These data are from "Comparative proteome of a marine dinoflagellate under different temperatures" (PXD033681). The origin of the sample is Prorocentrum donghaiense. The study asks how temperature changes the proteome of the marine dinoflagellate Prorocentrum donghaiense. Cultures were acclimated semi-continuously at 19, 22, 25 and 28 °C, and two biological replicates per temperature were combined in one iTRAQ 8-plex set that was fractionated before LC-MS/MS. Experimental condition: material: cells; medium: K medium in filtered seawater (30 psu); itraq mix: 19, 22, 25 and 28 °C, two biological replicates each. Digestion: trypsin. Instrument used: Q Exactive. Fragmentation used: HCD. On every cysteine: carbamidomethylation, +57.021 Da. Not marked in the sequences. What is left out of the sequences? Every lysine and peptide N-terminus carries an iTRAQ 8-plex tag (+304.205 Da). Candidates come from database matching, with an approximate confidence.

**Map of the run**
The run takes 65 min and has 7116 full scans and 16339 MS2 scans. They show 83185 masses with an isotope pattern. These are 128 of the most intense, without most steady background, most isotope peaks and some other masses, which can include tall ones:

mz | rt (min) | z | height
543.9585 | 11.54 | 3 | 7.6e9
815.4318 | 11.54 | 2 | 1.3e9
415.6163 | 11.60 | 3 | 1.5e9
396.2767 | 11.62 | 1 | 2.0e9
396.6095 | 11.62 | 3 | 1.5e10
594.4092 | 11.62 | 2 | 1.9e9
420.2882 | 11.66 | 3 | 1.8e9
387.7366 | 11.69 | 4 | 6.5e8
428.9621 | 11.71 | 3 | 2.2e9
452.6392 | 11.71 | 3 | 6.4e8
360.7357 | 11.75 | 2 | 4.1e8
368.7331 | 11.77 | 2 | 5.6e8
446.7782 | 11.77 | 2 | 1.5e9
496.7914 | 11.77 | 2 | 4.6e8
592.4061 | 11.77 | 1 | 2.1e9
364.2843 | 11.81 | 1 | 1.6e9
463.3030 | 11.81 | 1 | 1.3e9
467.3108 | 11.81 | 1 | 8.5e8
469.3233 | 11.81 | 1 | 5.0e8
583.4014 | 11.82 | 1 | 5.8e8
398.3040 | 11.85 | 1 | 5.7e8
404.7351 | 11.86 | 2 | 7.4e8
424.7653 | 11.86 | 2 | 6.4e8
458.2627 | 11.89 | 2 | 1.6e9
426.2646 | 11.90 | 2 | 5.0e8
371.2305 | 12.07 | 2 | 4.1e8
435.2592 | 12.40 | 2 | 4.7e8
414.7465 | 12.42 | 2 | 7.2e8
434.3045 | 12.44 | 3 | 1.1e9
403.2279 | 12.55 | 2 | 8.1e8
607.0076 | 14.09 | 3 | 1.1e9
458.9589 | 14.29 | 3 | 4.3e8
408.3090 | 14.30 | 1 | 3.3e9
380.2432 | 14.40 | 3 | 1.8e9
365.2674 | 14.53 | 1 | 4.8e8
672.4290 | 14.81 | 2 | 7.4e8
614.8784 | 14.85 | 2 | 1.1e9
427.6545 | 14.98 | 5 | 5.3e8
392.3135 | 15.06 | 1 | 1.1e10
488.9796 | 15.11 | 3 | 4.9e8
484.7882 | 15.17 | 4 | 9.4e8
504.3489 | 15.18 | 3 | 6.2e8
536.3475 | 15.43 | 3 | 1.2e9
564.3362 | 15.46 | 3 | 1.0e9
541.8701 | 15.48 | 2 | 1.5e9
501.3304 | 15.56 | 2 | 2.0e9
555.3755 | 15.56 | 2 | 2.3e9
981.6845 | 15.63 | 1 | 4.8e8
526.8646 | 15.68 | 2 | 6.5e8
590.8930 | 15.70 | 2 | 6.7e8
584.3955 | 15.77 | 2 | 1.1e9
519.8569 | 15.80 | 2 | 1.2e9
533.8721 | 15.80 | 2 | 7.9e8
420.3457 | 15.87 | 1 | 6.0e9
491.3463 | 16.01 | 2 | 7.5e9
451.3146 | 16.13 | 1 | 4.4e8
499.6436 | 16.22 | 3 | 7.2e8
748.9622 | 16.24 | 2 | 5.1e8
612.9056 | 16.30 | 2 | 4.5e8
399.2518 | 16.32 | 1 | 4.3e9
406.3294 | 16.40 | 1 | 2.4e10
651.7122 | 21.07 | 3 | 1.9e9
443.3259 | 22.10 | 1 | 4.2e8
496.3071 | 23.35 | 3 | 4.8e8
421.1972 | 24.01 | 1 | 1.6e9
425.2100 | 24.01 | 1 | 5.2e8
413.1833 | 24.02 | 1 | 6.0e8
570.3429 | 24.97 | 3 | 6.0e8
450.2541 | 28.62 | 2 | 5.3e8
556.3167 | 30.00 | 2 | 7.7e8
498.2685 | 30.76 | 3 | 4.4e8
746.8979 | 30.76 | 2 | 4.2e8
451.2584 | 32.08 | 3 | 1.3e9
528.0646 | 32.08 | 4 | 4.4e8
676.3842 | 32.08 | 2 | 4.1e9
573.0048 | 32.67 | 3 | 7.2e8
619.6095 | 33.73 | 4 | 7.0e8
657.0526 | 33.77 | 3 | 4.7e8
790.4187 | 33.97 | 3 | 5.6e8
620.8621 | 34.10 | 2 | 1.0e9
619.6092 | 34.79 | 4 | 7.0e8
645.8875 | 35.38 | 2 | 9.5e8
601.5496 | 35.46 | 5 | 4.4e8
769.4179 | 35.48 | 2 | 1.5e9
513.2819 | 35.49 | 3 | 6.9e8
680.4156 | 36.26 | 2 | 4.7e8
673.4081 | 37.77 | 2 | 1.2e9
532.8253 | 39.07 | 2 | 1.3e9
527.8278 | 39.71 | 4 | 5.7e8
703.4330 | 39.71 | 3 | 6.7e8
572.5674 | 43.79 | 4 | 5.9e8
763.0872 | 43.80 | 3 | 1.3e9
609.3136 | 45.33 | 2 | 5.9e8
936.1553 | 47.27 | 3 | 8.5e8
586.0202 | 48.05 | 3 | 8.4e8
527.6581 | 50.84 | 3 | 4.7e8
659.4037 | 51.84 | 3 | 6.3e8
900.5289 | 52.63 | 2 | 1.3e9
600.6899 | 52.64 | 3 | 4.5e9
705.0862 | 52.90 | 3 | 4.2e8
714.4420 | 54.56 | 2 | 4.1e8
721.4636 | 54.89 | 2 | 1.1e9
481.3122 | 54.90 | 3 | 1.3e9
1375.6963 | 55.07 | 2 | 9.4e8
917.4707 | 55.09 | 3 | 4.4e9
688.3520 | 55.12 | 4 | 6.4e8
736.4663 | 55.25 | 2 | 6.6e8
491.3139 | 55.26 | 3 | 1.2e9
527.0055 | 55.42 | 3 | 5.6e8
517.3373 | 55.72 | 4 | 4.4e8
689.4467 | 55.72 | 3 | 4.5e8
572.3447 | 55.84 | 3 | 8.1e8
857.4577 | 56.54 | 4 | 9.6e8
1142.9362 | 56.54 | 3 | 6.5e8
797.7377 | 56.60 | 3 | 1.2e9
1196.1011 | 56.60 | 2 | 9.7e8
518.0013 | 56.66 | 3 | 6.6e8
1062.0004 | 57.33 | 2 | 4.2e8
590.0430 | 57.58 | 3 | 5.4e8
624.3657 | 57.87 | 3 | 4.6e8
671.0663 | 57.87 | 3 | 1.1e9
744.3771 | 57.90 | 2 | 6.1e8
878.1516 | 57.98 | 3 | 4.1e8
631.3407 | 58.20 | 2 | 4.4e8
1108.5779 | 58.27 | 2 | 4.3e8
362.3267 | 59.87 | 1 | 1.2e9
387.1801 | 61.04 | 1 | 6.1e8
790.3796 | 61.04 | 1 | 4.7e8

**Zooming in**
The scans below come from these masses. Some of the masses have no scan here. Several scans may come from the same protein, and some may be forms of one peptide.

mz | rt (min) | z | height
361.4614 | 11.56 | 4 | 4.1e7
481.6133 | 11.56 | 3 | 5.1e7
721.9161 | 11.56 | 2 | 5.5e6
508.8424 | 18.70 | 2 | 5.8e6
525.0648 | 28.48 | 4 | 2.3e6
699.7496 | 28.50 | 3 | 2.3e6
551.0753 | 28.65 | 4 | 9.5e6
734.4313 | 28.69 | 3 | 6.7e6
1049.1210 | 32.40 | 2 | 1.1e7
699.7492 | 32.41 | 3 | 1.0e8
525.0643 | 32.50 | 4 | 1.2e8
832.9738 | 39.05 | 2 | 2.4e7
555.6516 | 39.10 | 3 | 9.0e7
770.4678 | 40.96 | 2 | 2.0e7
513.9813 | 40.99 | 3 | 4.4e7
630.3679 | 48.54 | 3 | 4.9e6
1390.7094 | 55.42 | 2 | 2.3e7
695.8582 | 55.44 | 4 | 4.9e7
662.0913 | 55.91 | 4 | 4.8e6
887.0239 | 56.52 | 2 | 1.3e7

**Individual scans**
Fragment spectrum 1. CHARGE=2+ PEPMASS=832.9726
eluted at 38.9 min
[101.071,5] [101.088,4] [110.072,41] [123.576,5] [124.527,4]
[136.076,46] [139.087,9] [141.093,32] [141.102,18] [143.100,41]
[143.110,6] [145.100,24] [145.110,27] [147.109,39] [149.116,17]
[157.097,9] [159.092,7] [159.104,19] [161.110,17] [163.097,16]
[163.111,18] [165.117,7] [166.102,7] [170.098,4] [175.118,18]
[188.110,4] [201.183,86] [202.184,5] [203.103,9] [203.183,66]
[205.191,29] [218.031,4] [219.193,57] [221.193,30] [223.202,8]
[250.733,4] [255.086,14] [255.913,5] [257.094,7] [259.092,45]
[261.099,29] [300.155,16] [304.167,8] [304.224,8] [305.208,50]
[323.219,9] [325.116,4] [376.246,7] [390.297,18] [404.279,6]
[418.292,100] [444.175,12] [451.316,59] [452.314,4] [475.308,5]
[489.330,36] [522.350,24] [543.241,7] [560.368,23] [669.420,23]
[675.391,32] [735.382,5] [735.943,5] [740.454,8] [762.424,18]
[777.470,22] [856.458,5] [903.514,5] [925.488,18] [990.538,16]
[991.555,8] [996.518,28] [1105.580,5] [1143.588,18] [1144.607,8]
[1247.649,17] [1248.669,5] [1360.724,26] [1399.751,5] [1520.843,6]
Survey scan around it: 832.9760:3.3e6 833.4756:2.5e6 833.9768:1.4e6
Plausible peptides: {"LAADSYAFAK": "99%"}
From: Peridinin-chlorophyll a-binding protein (PCP, A0A2U8YM09, Prorocentrum donghaiense)
Fragment matches:
y1	451.32
y2	522.35
y3	669.42
y4	740.45
y5	903.51
y6	990.54
y7	1105.58
y9	1247.65
b1	418.29
b2	489.33
b3	560.37
b4	675.39
b5	762.42
b6	925.49
b7	996.52
b8	1143.59
a1	390.30
immonium Y	136.08
whole tag	305.21

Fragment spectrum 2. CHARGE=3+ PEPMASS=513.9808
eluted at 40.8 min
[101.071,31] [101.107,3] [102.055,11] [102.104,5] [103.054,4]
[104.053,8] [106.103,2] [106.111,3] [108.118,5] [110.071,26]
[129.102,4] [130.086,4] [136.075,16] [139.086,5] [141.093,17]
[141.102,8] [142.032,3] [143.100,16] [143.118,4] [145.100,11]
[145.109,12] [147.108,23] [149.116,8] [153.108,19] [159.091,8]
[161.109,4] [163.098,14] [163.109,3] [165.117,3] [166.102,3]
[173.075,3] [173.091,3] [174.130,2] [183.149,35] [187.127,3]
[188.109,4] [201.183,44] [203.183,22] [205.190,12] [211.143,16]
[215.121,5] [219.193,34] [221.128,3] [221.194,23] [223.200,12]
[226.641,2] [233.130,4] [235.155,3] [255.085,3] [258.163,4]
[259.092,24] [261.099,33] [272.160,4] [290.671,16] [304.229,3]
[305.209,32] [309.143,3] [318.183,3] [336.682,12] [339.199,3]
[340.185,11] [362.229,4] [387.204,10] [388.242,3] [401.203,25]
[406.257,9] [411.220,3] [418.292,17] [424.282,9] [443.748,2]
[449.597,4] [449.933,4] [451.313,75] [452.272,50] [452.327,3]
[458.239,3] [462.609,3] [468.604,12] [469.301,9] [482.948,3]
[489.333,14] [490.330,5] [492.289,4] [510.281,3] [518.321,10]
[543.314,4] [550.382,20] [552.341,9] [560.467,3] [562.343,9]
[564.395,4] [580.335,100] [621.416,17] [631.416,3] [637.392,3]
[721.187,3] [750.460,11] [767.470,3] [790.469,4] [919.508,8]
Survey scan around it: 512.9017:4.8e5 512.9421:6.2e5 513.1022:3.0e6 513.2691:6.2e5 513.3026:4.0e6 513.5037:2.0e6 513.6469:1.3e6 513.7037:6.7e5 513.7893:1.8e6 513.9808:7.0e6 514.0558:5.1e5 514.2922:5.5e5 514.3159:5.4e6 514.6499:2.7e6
Plausible peptides: {"FQPLEAVK": "99%"}
From: Peridinin-chlorophyll a-binding protein (PCP, A0A2U8YM09, Prorocentrum donghaiense)
Fragment matches:
y1	451.31
y2	550.38
y3	621.42
y4	750.46
b1	452.27
b2	580.34
b4	790.47
b5	919.51
a1	424.28
a2	552.34
int. QPL	339.20
int. PLE	340.19
int. PLEA	411.22
immonium Q	101.07
immonium E	102.06
whole tag	305.21

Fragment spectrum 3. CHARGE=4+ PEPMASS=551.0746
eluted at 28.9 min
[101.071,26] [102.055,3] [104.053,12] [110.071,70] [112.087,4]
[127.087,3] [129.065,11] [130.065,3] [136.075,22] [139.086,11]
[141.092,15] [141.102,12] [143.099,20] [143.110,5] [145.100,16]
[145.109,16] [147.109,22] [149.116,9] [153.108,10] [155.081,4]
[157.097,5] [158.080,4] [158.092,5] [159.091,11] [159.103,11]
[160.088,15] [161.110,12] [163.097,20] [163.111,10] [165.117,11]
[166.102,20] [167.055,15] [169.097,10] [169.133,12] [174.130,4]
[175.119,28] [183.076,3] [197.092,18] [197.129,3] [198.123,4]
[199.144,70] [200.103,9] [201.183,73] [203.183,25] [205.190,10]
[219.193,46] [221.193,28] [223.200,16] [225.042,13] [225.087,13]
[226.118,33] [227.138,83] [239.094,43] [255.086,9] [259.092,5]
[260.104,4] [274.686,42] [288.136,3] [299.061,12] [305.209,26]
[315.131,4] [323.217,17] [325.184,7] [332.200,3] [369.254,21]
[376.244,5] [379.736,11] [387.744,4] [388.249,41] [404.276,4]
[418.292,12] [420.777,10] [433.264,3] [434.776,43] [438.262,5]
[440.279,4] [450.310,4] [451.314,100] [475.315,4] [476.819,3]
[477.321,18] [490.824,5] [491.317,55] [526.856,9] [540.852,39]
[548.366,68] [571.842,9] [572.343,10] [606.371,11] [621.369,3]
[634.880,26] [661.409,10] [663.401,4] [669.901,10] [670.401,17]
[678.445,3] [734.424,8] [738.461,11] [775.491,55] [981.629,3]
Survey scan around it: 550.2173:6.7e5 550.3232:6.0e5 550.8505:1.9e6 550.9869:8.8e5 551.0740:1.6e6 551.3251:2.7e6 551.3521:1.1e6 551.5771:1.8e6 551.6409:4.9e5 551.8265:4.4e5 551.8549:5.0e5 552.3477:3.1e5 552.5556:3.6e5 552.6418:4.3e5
Plausible peptides: {"KMIVMGAQADPK": "99%"}
From: Peridinin-chlorophyll a-binding protein (PCP, A0A2U8YM09, Prorocentrum donghaiense)
Fragment matches:
y1	451.31
y2	548.37
y2^2+	274.69
y3^2+	332.20
y4	734.42
b1^2+	369.25
b2^2+	434.78
b3	981.63
b3^2+	491.32
b4^2+	540.85
b5^2+	606.37
b6^2+	634.88
b7^2+	670.40
int. MGA	260.10
int. VMG	288.14
immonium Q	101.07
immonium M	104.05
whole tag	305.21

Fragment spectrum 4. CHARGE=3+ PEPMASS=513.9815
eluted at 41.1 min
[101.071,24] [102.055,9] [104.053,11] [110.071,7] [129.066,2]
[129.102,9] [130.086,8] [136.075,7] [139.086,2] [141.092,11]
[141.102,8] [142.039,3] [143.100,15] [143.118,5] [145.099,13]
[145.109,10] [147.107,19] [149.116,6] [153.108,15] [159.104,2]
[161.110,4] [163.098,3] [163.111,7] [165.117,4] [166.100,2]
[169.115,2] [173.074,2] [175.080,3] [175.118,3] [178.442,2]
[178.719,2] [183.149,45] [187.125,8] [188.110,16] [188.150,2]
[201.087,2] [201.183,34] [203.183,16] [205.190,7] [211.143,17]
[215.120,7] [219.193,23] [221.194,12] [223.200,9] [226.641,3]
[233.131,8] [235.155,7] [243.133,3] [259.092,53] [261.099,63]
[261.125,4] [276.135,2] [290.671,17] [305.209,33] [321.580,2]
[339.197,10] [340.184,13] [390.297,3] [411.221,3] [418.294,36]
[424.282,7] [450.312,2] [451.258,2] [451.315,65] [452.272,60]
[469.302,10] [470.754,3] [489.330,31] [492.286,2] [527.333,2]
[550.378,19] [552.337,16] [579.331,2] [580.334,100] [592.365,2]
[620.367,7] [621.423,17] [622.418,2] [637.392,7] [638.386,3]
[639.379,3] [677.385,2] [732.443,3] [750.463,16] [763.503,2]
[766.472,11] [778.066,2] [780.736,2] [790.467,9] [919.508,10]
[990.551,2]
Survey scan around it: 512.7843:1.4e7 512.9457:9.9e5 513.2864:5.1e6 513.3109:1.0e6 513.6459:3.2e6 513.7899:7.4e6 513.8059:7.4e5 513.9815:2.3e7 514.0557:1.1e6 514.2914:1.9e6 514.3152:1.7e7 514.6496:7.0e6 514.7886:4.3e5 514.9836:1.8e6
The same precursor as scan 2 and at about the same time. Recurring here: scan 2's b1, b2, b4, b5, y1, y2, y3 and y4.
Plausible peptides: {"FQPLEAVK": "99%"}
From: Peridinin-chlorophyll a-binding protein (PCP, A0A2U8YM09, Prorocentrum donghaiense)
Fragment matches:
y1	451.32
y2	550.38
y3	621.42
y4	750.46
b1	452.27
b2	580.33
b3	677.39
b4	790.47
b5	919.51
b6	990.55
y4-18	732.44
a1	424.28
a2	552.34
int. QPL	339.20
int. PLE	340.18
int. PLEA	411.22
immonium Q	101.07
immonium E	102.06
whole tag	305.21

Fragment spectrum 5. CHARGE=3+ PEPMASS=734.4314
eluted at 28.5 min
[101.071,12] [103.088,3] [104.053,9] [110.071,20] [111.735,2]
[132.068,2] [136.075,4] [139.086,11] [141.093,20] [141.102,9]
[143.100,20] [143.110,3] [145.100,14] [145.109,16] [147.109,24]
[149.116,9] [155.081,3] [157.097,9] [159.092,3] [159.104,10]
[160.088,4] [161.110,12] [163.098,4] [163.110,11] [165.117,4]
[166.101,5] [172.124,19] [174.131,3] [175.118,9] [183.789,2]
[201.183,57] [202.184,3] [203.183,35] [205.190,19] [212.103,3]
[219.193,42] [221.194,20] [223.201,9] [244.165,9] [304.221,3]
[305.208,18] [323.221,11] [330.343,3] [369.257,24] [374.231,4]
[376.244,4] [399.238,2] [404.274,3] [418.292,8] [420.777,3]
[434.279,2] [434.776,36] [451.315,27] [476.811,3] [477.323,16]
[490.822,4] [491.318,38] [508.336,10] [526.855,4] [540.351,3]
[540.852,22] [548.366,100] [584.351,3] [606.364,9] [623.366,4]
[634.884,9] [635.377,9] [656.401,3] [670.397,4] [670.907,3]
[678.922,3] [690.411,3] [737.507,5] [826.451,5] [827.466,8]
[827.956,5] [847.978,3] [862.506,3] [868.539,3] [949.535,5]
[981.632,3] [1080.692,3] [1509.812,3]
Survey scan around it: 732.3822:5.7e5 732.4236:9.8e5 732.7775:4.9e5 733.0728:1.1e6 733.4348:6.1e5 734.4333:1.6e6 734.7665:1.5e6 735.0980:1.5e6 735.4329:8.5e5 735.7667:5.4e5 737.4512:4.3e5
The same neutral mass as scan 3, in a different charge state and at about the same time. The peaks in common include scan 3's b3, b3^2+, b4^2+, b5^2+, b6^2+, b7^2+, y1 and y2.
Plausible peptides: {"KMIVMGAQADPK": "99%"}
From: Peridinin-chlorophyll a-binding protein (PCP, A0A2U8YM09, Prorocentrum donghaiense)
Fragment matches:
y1	451.32
y2	548.37
b1	737.51
b1^2+	369.26
b2	868.54
b2^2+	434.78
b3	981.63
b3^2+	491.32
b4	1080.69
b4^2+	540.85
b5^2+	606.36
b6^2+	634.88
b7^2+	670.40
b10^2+	827.47
immonium Q	101.07
immonium M	104.05
whole tag	305.21

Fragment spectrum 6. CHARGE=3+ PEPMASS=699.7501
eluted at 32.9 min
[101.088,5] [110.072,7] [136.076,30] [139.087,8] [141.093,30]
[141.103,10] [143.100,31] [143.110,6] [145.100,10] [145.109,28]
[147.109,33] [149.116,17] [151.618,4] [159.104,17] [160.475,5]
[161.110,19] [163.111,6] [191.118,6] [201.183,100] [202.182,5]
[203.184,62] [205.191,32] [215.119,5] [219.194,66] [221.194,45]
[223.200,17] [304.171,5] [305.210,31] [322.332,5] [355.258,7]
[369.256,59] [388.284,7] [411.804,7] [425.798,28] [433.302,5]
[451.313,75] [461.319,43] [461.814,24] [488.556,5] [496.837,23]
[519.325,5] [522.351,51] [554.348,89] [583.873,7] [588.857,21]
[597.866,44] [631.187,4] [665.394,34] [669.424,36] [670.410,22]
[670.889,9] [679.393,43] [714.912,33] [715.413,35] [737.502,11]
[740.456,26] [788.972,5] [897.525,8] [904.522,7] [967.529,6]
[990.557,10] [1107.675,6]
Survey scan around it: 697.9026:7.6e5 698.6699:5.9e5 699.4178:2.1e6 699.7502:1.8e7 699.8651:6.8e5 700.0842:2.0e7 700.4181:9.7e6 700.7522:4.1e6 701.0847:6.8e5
Relative to scan 1, this peptide measures about 432.30 Da heavier. Shared peaks include that scan's y1, y2, y3, y4 and y6. Shifted by that mass: scan 1's b4 to 1107.68 (b5 here).
Plausible peptides: {"KLAADSYAFAK": "99%"}
From: Peridinin-chlorophyll a-binding protein (PCP, A0A2U8YM09, Prorocentrum donghaiense)
Fragment matches:
y1	451.31
y2	522.35
y3	669.42
y4	740.46
y6	990.56
b1	737.50
b1^2+	369.26
b2^2+	425.80
b3^2+	461.32
b4^2+	496.84
b5	1107.68
b5^2+	554.35
b6^2+	597.87
b7^2+	679.39
b8^2+	714.91
y1-18	433.30
b6-18^2+	588.86
b7-17^2+	670.89
immonium Y	136.08
whole tag	305.21
b8^2+ 13C	715.41

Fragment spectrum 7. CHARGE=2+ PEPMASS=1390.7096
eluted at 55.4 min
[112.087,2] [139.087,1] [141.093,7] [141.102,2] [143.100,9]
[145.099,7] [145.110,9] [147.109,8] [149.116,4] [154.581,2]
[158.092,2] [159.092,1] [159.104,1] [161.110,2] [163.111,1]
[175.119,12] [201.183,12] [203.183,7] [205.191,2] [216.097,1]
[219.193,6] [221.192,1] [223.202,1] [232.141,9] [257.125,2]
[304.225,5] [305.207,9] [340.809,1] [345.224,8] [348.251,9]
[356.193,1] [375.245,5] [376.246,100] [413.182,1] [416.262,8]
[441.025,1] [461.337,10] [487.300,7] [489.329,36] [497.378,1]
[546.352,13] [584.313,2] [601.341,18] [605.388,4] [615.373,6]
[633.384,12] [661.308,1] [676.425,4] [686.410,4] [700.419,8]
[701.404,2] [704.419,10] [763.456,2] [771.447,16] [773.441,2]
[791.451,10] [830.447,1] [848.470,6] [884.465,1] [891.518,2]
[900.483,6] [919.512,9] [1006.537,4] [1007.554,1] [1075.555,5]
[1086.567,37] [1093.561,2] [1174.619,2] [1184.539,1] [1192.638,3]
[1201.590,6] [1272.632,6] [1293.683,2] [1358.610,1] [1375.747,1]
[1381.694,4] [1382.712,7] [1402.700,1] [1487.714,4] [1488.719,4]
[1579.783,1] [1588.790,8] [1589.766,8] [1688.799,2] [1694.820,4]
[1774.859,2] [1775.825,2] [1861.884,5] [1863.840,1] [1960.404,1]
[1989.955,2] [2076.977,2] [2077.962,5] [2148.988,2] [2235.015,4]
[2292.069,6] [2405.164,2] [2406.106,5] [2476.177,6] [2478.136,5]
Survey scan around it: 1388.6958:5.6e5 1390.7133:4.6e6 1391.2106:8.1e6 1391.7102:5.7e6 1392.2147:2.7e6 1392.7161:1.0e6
Plausible peptides: {"AIGSASGANGVTSQADWEAVNAALGR selected as M+3": "80%", "AIGSASGAN[Deamidated]GVTSQADWEAVNAALGR selected as M+2": "10%", "AIGSASGANGVTSQ[Deamidated]ADWEAVNAALGR selected as M+2": "5%"}
A deamidated peptide is hard to tell from a heavier isotope of the unmodified one.
From: Peridinin-chlorophyll a-binding protein (PCP, A0A2U8YM09, Prorocentrum donghaiense)
Fragment matches (first sequence):
y1	175.12
y2	232.14
y3	345.22
y4	416.26
y5	487.30
y6	601.34
y7	700.42
y8	771.45
y9	900.48
y10	1086.57
y11	1201.59
y12	1272.63
y14	1487.71
y15	1588.79
b1	376.25
b2	489.33
b3	546.35
b4	633.38
b5	704.42
b6	791.45
b7	848.47
b8	919.51
y1-17	158.09
y6-17	584.31
b4-18	615.37
b5-18	686.41
b6-18	773.44
b18-17	1989.96
a1	348.25
a2	461.34
a4	605.39
a5	676.43
a6	763.46
a8	891.52
int. SQ	216.10
int. NAA	257.13
int. AVNA	356.19
immonium R-17	112.09
immonium W	159.09
y14 13C	1488.72

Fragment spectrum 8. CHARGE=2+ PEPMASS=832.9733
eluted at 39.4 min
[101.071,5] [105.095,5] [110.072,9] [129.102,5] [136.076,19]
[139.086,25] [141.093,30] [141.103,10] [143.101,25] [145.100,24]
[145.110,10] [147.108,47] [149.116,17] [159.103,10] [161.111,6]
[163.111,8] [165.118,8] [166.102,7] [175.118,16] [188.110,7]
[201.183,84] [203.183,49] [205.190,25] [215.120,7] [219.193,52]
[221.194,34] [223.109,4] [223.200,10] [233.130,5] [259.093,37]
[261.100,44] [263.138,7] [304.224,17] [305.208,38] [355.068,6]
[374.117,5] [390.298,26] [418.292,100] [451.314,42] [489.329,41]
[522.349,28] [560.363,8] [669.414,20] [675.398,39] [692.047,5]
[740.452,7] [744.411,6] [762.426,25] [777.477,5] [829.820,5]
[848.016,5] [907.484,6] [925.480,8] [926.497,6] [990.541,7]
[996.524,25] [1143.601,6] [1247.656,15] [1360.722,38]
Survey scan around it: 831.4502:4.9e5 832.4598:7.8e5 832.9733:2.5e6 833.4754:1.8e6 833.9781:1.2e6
Same precursor as scan 1. Shared peaks include scan 1's b7, b8, y1, y2, y3, y4, y6 and y9.
Plausible peptides: {"LAADSYAFAK": "99%"}
From: Peridinin-chlorophyll a-binding protein (PCP, A0A2U8YM09, Prorocentrum donghaiense)
Fragment matches:
y1	451.31
y2	522.35
y3	669.41
y4	740.45
y6	990.54
y9	1247.66
b1	418.29
b2	489.33
b3	560.36
b4	675.40
b5	762.43
b6	925.48
b7	996.52
b8	1143.60
b5-18	744.41
b6-18	907.48
a1	390.30
immonium Y	136.08
whole tag	305.21

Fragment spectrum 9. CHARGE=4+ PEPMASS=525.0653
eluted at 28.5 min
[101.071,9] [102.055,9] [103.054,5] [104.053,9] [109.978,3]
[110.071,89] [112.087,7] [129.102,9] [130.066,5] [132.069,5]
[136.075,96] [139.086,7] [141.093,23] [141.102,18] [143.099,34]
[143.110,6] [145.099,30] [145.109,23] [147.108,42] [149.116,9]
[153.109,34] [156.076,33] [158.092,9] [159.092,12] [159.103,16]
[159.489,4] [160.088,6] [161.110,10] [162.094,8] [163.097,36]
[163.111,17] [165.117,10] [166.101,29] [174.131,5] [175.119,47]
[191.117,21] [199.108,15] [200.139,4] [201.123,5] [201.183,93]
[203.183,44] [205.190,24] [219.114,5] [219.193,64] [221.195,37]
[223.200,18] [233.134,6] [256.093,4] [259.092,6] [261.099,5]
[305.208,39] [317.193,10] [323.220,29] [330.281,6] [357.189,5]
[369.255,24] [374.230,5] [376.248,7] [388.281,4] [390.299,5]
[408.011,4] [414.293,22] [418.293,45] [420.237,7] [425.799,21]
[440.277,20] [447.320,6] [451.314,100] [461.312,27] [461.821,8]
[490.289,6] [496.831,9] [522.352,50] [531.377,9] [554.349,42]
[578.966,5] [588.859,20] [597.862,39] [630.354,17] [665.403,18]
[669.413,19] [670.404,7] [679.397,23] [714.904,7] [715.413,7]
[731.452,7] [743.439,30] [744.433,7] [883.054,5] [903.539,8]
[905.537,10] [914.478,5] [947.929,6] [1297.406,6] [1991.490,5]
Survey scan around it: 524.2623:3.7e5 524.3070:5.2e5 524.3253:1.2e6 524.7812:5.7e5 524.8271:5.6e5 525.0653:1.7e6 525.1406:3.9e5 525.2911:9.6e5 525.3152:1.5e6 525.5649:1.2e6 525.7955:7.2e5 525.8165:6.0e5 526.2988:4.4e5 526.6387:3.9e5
Same neutral mass as scan 6, at another charge, but 4 min earlier. Shared peaks include that scan's b4^2+, b5^2+, b6^2+, b7^2+, b8^2+, y1, y2 and y3.
Plausible peptides: {"KLAADSYAFAK": "99%"}
From: Peridinin-chlorophyll a-binding protein (PCP, A0A2U8YM09, Prorocentrum donghaiense)
Fragment matches:
y1	451.31
y2	522.35
y3	669.41
b1^2+	369.26
b2^2+	425.80
b3^2+	461.31
b4^2+	496.83
b5^2+	554.35
b6^2+	597.86
b7^2+	679.40
b8^2+	714.90
b6-18^2+	588.86
b7-18^2+	670.40
immonium Y	136.08
whole tag	305.21

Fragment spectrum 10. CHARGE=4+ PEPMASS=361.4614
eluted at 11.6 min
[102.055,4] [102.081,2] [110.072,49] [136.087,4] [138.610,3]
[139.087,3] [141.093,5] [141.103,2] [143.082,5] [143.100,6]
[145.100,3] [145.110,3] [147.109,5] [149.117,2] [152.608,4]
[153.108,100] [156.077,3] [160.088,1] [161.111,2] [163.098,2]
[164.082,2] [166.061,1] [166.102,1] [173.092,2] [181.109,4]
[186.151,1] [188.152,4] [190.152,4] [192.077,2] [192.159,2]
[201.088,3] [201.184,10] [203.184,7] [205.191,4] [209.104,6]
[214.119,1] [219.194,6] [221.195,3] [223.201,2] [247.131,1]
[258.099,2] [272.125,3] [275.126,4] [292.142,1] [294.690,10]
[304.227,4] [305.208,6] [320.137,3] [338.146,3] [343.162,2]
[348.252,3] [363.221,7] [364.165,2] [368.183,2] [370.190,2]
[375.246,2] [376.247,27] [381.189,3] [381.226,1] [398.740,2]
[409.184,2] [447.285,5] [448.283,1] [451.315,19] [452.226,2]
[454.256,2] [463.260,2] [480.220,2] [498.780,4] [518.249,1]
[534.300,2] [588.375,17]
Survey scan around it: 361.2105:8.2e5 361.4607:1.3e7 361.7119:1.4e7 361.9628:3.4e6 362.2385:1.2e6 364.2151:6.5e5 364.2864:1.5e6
Plausible peptides: {"AAAEAHHK": "99%"}
From: Peridinin-chlorophyll a-binding protein (PCP, A0A2U8YM09, Prorocentrum donghaiense)
Fragment matches:
y1	451.32
y2	588.38
y2^2+	294.69
y3^2+	363.22
y4^2+	398.74
y5^2+	463.26
y6^2+	498.78
y7^2+	534.30
b1	376.25
b2	447.29
y5-18^2+	454.26
a1	348.25
int. AAE	272.13
int. EAH-18	320.14
int. EAH	338.15
int. AAEA	343.16
int. AEAH	409.18
immonium E	102.06
immonium H	110.07

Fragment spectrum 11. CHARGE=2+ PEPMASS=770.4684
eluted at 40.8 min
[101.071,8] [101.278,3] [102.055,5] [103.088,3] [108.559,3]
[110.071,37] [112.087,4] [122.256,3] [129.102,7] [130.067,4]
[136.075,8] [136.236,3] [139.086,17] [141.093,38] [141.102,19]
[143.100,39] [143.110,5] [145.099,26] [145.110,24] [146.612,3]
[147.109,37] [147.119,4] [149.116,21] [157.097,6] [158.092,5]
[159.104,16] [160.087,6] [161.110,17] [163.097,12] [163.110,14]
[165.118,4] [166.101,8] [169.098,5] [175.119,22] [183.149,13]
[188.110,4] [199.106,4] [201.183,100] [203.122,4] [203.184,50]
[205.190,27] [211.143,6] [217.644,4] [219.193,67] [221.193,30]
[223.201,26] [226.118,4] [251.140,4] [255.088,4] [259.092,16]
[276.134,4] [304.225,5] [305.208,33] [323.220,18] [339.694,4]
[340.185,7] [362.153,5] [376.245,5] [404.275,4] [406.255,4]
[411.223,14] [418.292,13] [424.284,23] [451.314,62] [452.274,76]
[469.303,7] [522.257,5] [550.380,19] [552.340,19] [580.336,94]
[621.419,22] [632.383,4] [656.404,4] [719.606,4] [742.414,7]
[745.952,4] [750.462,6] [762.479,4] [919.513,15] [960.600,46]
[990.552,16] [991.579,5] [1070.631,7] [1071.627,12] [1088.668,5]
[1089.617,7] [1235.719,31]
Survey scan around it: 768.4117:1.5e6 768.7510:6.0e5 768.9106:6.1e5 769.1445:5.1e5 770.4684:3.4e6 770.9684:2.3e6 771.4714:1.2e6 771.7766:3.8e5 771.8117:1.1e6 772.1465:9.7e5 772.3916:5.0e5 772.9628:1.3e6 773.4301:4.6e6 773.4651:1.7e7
Same neutral mass as scan 4, in a different charge state and at about the same time. The peaks in common include scan 4's b1, b2, b5, b6, y1, y2, y3 and y4.
Plausible peptides: {"FQPLEAVK": "99%"}
From: Peridinin-chlorophyll a-binding protein (PCP, A0A2U8YM09, Prorocentrum donghaiense)
Fragment matches:
y1	451.31
y2	550.38
y3	621.42
y4	750.46
y6	960.60
b1	452.27
b2	580.34
b5	919.51
b6	990.55
b7	1089.62
a1	424.28
a2	552.34
int. PLE	340.19
int. PLEA	411.22
immonium Q	101.07
immonium E	102.06
whole tag	305.21

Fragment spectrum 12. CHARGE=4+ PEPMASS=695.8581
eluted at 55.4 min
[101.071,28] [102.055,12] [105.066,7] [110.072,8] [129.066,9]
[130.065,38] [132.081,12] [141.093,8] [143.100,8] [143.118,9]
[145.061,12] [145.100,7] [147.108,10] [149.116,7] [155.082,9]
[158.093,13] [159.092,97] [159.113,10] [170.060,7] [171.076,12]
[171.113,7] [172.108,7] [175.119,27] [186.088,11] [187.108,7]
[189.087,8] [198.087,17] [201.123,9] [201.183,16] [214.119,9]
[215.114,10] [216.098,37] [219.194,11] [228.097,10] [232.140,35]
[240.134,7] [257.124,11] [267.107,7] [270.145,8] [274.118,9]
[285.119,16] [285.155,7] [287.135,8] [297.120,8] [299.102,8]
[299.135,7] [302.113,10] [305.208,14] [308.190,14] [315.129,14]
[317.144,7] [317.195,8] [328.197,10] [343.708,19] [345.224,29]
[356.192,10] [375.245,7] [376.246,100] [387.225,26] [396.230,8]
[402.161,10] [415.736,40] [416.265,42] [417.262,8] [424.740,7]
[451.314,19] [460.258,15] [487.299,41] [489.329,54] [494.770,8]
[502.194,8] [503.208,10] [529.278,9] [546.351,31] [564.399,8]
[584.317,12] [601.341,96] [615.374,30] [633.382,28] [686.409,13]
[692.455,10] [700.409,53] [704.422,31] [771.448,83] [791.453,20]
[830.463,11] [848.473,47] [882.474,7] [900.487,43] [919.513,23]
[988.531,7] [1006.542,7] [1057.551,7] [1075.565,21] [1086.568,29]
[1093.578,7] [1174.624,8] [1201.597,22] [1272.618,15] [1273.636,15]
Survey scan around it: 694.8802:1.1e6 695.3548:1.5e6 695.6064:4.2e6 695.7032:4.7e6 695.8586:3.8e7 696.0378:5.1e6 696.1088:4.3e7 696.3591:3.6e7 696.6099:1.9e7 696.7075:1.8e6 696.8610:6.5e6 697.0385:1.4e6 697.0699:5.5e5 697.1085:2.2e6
Plausible peptides: {"AIGSASGANGVTSQADWEAVNAALGR selected as M+3": "65%", "AIGSASGAN[Deamidated]GVTSQADWEAVNAALGR selected as M+2": "30%"}
A deamidated peptide is hard to tell from a heavier isotope of the unmodified one.
From: Peridinin-chlorophyll a-binding protein (PCP, A0A2U8YM09, Prorocentrum donghaiense)
Fragment matches (first sequence):
y1	175.12
y2	232.14
y3	345.22
y4	416.27
y5	487.30
y6	601.34
y7	700.41
y8	771.45
y9	900.49
y10	1086.57
y11	1201.60
y12	1272.62
b1	376.25
b2	489.33
b3	546.35
b4	633.38
b5	704.42
b6	791.45
b7	848.47
b8	919.51
y1-17	158.09
y2-17	215.11
y3-17	328.20
y6-17	584.32
y9-18	882.47
b4-18	615.37
b5-18	686.41
b7-18	830.46
int. GA	129.07
int. IG-28	143.12
int. GS	145.06
int. TS-18	171.08
int. IG	171.11
int. AN	186.09
int. TS	189.09
int. SQ-18	198.09
int. VT	201.12
int. VN	214.12
int. SQ	216.10
int. NAA	257.12
int. DW-28	274.12
int. AVN	285.16
int. SQA	287.14
int. TSQ-18	299.14
int. DW	302.11
int. QAD	315.13
int. TSQ	317.14
int. AVNA	356.19
int. SQAD	402.16
int. ADWE	502.19
immonium Q	101.07
immonium E	102.06
immonium W	159.09

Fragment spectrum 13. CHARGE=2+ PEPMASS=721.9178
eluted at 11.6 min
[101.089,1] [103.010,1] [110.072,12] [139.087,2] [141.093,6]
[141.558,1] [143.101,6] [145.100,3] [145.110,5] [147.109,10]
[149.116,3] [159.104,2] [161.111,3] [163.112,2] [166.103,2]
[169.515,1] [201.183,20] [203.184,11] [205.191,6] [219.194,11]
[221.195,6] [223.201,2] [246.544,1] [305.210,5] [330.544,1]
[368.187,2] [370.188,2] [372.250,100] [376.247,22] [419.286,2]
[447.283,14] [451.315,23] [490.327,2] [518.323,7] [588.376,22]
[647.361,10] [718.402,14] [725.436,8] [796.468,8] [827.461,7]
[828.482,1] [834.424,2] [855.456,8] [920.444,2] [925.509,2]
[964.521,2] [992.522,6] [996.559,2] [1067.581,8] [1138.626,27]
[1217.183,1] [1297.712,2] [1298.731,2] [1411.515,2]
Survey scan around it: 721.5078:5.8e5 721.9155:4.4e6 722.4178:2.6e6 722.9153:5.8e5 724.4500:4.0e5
The same neutral mass as scan 10, at another charge and at about the same time. The peaks in common include that scan's b1, b2, y1 and y2.
Plausible peptides: {"AAAEAHHK": "99%"}
From: Peridinin-chlorophyll a-binding protein (PCP, A0A2U8YM09, Prorocentrum donghaiense)
Fragment matches:
y1	451.32
y2	588.38
y3	725.44
y4	796.47
y5	925.51
y6	996.56
y7	1067.58
b1	376.25
b2	447.28
b3	518.32
b4	647.36
b5	718.40
b6	855.46
b7	992.52
a2	419.29
a3	490.33
a6	827.46
a7	964.52
immonium H	110.07
whole tag	305.21

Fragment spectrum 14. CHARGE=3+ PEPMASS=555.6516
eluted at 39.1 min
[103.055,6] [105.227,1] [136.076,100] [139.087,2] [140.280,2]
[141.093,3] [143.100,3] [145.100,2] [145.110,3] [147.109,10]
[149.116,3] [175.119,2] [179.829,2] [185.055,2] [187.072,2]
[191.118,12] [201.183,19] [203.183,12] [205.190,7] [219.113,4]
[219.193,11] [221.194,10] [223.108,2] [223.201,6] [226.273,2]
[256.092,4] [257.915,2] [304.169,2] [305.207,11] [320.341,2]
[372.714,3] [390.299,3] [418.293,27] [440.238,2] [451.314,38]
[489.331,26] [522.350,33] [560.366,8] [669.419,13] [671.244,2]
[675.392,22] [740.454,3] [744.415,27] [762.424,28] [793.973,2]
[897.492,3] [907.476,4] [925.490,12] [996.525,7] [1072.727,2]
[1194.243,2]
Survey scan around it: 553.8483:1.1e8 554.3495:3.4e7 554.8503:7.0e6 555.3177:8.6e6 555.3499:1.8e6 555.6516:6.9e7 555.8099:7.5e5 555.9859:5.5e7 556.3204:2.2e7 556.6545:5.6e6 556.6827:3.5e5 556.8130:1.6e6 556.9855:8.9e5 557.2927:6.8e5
The same neutral mass as scan 8, in a different charge state and at about the same time. The peaks in common include that scan's b4, b5, b6, b7, y1, y2, y3 and y4.
Plausible peptides: {"LAADSYAFAK": "99%"}
From: Peridinin-chlorophyll a-binding protein (PCP, A0A2U8YM09, Prorocentrum donghaiense)
Fragment matches:
y1	451.31
y2	522.35
y3	669.42
y4	740.45
b1	418.29
b2	489.33
b3	560.37
b4	675.39
b5	762.42
b6	925.49
b7	996.53
b5-18	744.42
b6-18	907.48
a1	390.30
a6	897.49
int. AD	187.07
int. AF-28	191.12
int. AF	219.11
immonium Y	136.08
whole tag	305.21

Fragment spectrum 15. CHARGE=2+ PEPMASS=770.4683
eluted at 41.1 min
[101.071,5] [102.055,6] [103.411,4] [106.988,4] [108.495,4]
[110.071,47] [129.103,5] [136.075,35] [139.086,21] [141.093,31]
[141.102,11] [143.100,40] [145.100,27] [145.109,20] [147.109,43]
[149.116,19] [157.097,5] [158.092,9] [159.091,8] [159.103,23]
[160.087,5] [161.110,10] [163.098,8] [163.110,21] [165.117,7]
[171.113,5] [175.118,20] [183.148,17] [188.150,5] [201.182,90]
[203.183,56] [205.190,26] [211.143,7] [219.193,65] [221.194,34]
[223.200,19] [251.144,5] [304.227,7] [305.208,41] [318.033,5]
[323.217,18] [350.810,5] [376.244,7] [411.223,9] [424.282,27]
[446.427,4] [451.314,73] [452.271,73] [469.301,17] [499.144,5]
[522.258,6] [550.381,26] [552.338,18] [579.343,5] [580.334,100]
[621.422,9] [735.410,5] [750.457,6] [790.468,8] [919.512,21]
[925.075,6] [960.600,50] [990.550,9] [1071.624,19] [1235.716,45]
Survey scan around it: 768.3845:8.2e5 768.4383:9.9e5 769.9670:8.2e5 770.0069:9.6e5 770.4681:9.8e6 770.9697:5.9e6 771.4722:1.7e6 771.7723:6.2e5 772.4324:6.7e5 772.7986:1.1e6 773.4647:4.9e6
Same precursor as scan 11 and at about the same time. Recurring here: that scan's b2, b5, b6, y1, y2, y3, y4 and y6.
Plausible peptides: {"FQPLEAVK": "98%"}
From: Peridinin-chlorophyll a-binding protein (PCP, A0A2U8YM09, Prorocentrum donghaiense)
Fragment matches:
y1	451.31
y2	550.38
y3	621.42
y4	750.46
y6	960.60
b1	452.27
b2	580.33
b4	790.47
b5	919.51
b6	990.55
a1	424.28
a2	552.34
int. PLEA	411.22
immonium Q	101.07
immonium E	102.06
whole tag	305.21

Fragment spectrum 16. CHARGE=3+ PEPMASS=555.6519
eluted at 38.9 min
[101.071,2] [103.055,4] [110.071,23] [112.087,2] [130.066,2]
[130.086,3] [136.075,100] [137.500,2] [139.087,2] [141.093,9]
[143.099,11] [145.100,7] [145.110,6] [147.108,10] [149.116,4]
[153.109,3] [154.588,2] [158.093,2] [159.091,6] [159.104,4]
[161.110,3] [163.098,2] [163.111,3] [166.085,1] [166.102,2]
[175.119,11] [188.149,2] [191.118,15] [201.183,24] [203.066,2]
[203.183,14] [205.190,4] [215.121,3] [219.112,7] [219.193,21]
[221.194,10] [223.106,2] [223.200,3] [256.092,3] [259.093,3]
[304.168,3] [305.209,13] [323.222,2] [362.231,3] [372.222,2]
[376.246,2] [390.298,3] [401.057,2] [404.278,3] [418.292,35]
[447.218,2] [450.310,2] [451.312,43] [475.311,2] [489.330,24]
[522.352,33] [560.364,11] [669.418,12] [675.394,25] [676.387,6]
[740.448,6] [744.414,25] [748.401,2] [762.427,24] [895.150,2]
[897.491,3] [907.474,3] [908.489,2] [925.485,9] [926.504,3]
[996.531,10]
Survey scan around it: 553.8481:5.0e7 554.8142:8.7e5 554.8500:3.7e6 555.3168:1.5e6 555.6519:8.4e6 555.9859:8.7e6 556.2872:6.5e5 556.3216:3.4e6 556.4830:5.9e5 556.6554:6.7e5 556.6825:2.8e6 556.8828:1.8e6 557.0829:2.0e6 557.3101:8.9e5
Same precursor as scan 14 and at about the same time. Recurring here: scan 14's b4, b5, b6, b7, y1, y2, y3 and y4.
Plausible peptides: {"LAADSYAFAK": "99%"}
From: Peridinin-chlorophyll a-binding protein (PCP, A0A2U8YM09, Prorocentrum donghaiense)
Fragment matches:
y1	451.31
y2	522.35
y3	669.42
y4	740.45
b1	418.29
b2	489.33
b3	560.36
b4	675.39
b5	762.43
b6	925.49
b7	996.53
b5-18	744.41
b6-18	907.47
a1	390.30
a6	897.49
int. DS	203.07
int. AF	219.11
immonium Y	136.08
whole tag	305.21

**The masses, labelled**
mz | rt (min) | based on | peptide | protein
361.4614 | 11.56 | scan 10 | AAAEAHHK | PCP
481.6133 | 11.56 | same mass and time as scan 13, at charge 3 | AAAEAHHK | PCP
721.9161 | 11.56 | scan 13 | AAAEAHHK | PCP
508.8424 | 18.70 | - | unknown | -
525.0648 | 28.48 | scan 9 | KLAADSYAFAK | PCP
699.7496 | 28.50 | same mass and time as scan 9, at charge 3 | KLAADSYAFAK | PCP
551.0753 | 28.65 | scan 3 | KMIVMGAQADPK | PCP
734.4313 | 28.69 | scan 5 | KMIVMGAQADPK | PCP
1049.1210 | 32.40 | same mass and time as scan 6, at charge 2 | KLAADSYAFAK | PCP
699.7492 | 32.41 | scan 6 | KLAADSYAFAK | PCP
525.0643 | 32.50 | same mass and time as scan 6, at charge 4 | KLAADSYAFAK | PCP
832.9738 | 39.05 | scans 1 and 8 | LAADSYAFAK | PCP
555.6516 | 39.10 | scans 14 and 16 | LAADSYAFAK | PCP
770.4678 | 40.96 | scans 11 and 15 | FQPLEAVK | PCP
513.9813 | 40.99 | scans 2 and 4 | FQPLEAVK | PCP
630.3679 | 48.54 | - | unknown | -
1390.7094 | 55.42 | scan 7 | AIGSASGANGVTSQADWEAVNAALGR selected as M+3 (uncertain) | PCP
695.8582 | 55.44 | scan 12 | AIGSASGANGVTSQADWEAVNAALGR selected as M+3 (uncertain) | PCP
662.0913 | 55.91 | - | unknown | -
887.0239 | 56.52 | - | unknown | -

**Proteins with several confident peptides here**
- Scans 1, 2, 3, 4, 5, 6, 7, 8, 9, 10, 11, 12, 13, 14, 15 and 16: 6 peptides of Peridinin-chlorophyll a-binding protein (PCP, A0A2U8YM09, Prorocentrum donghaiense). These scans cover residues 62-72, 88-95, 99-110 and 114-147 of its 365 residues.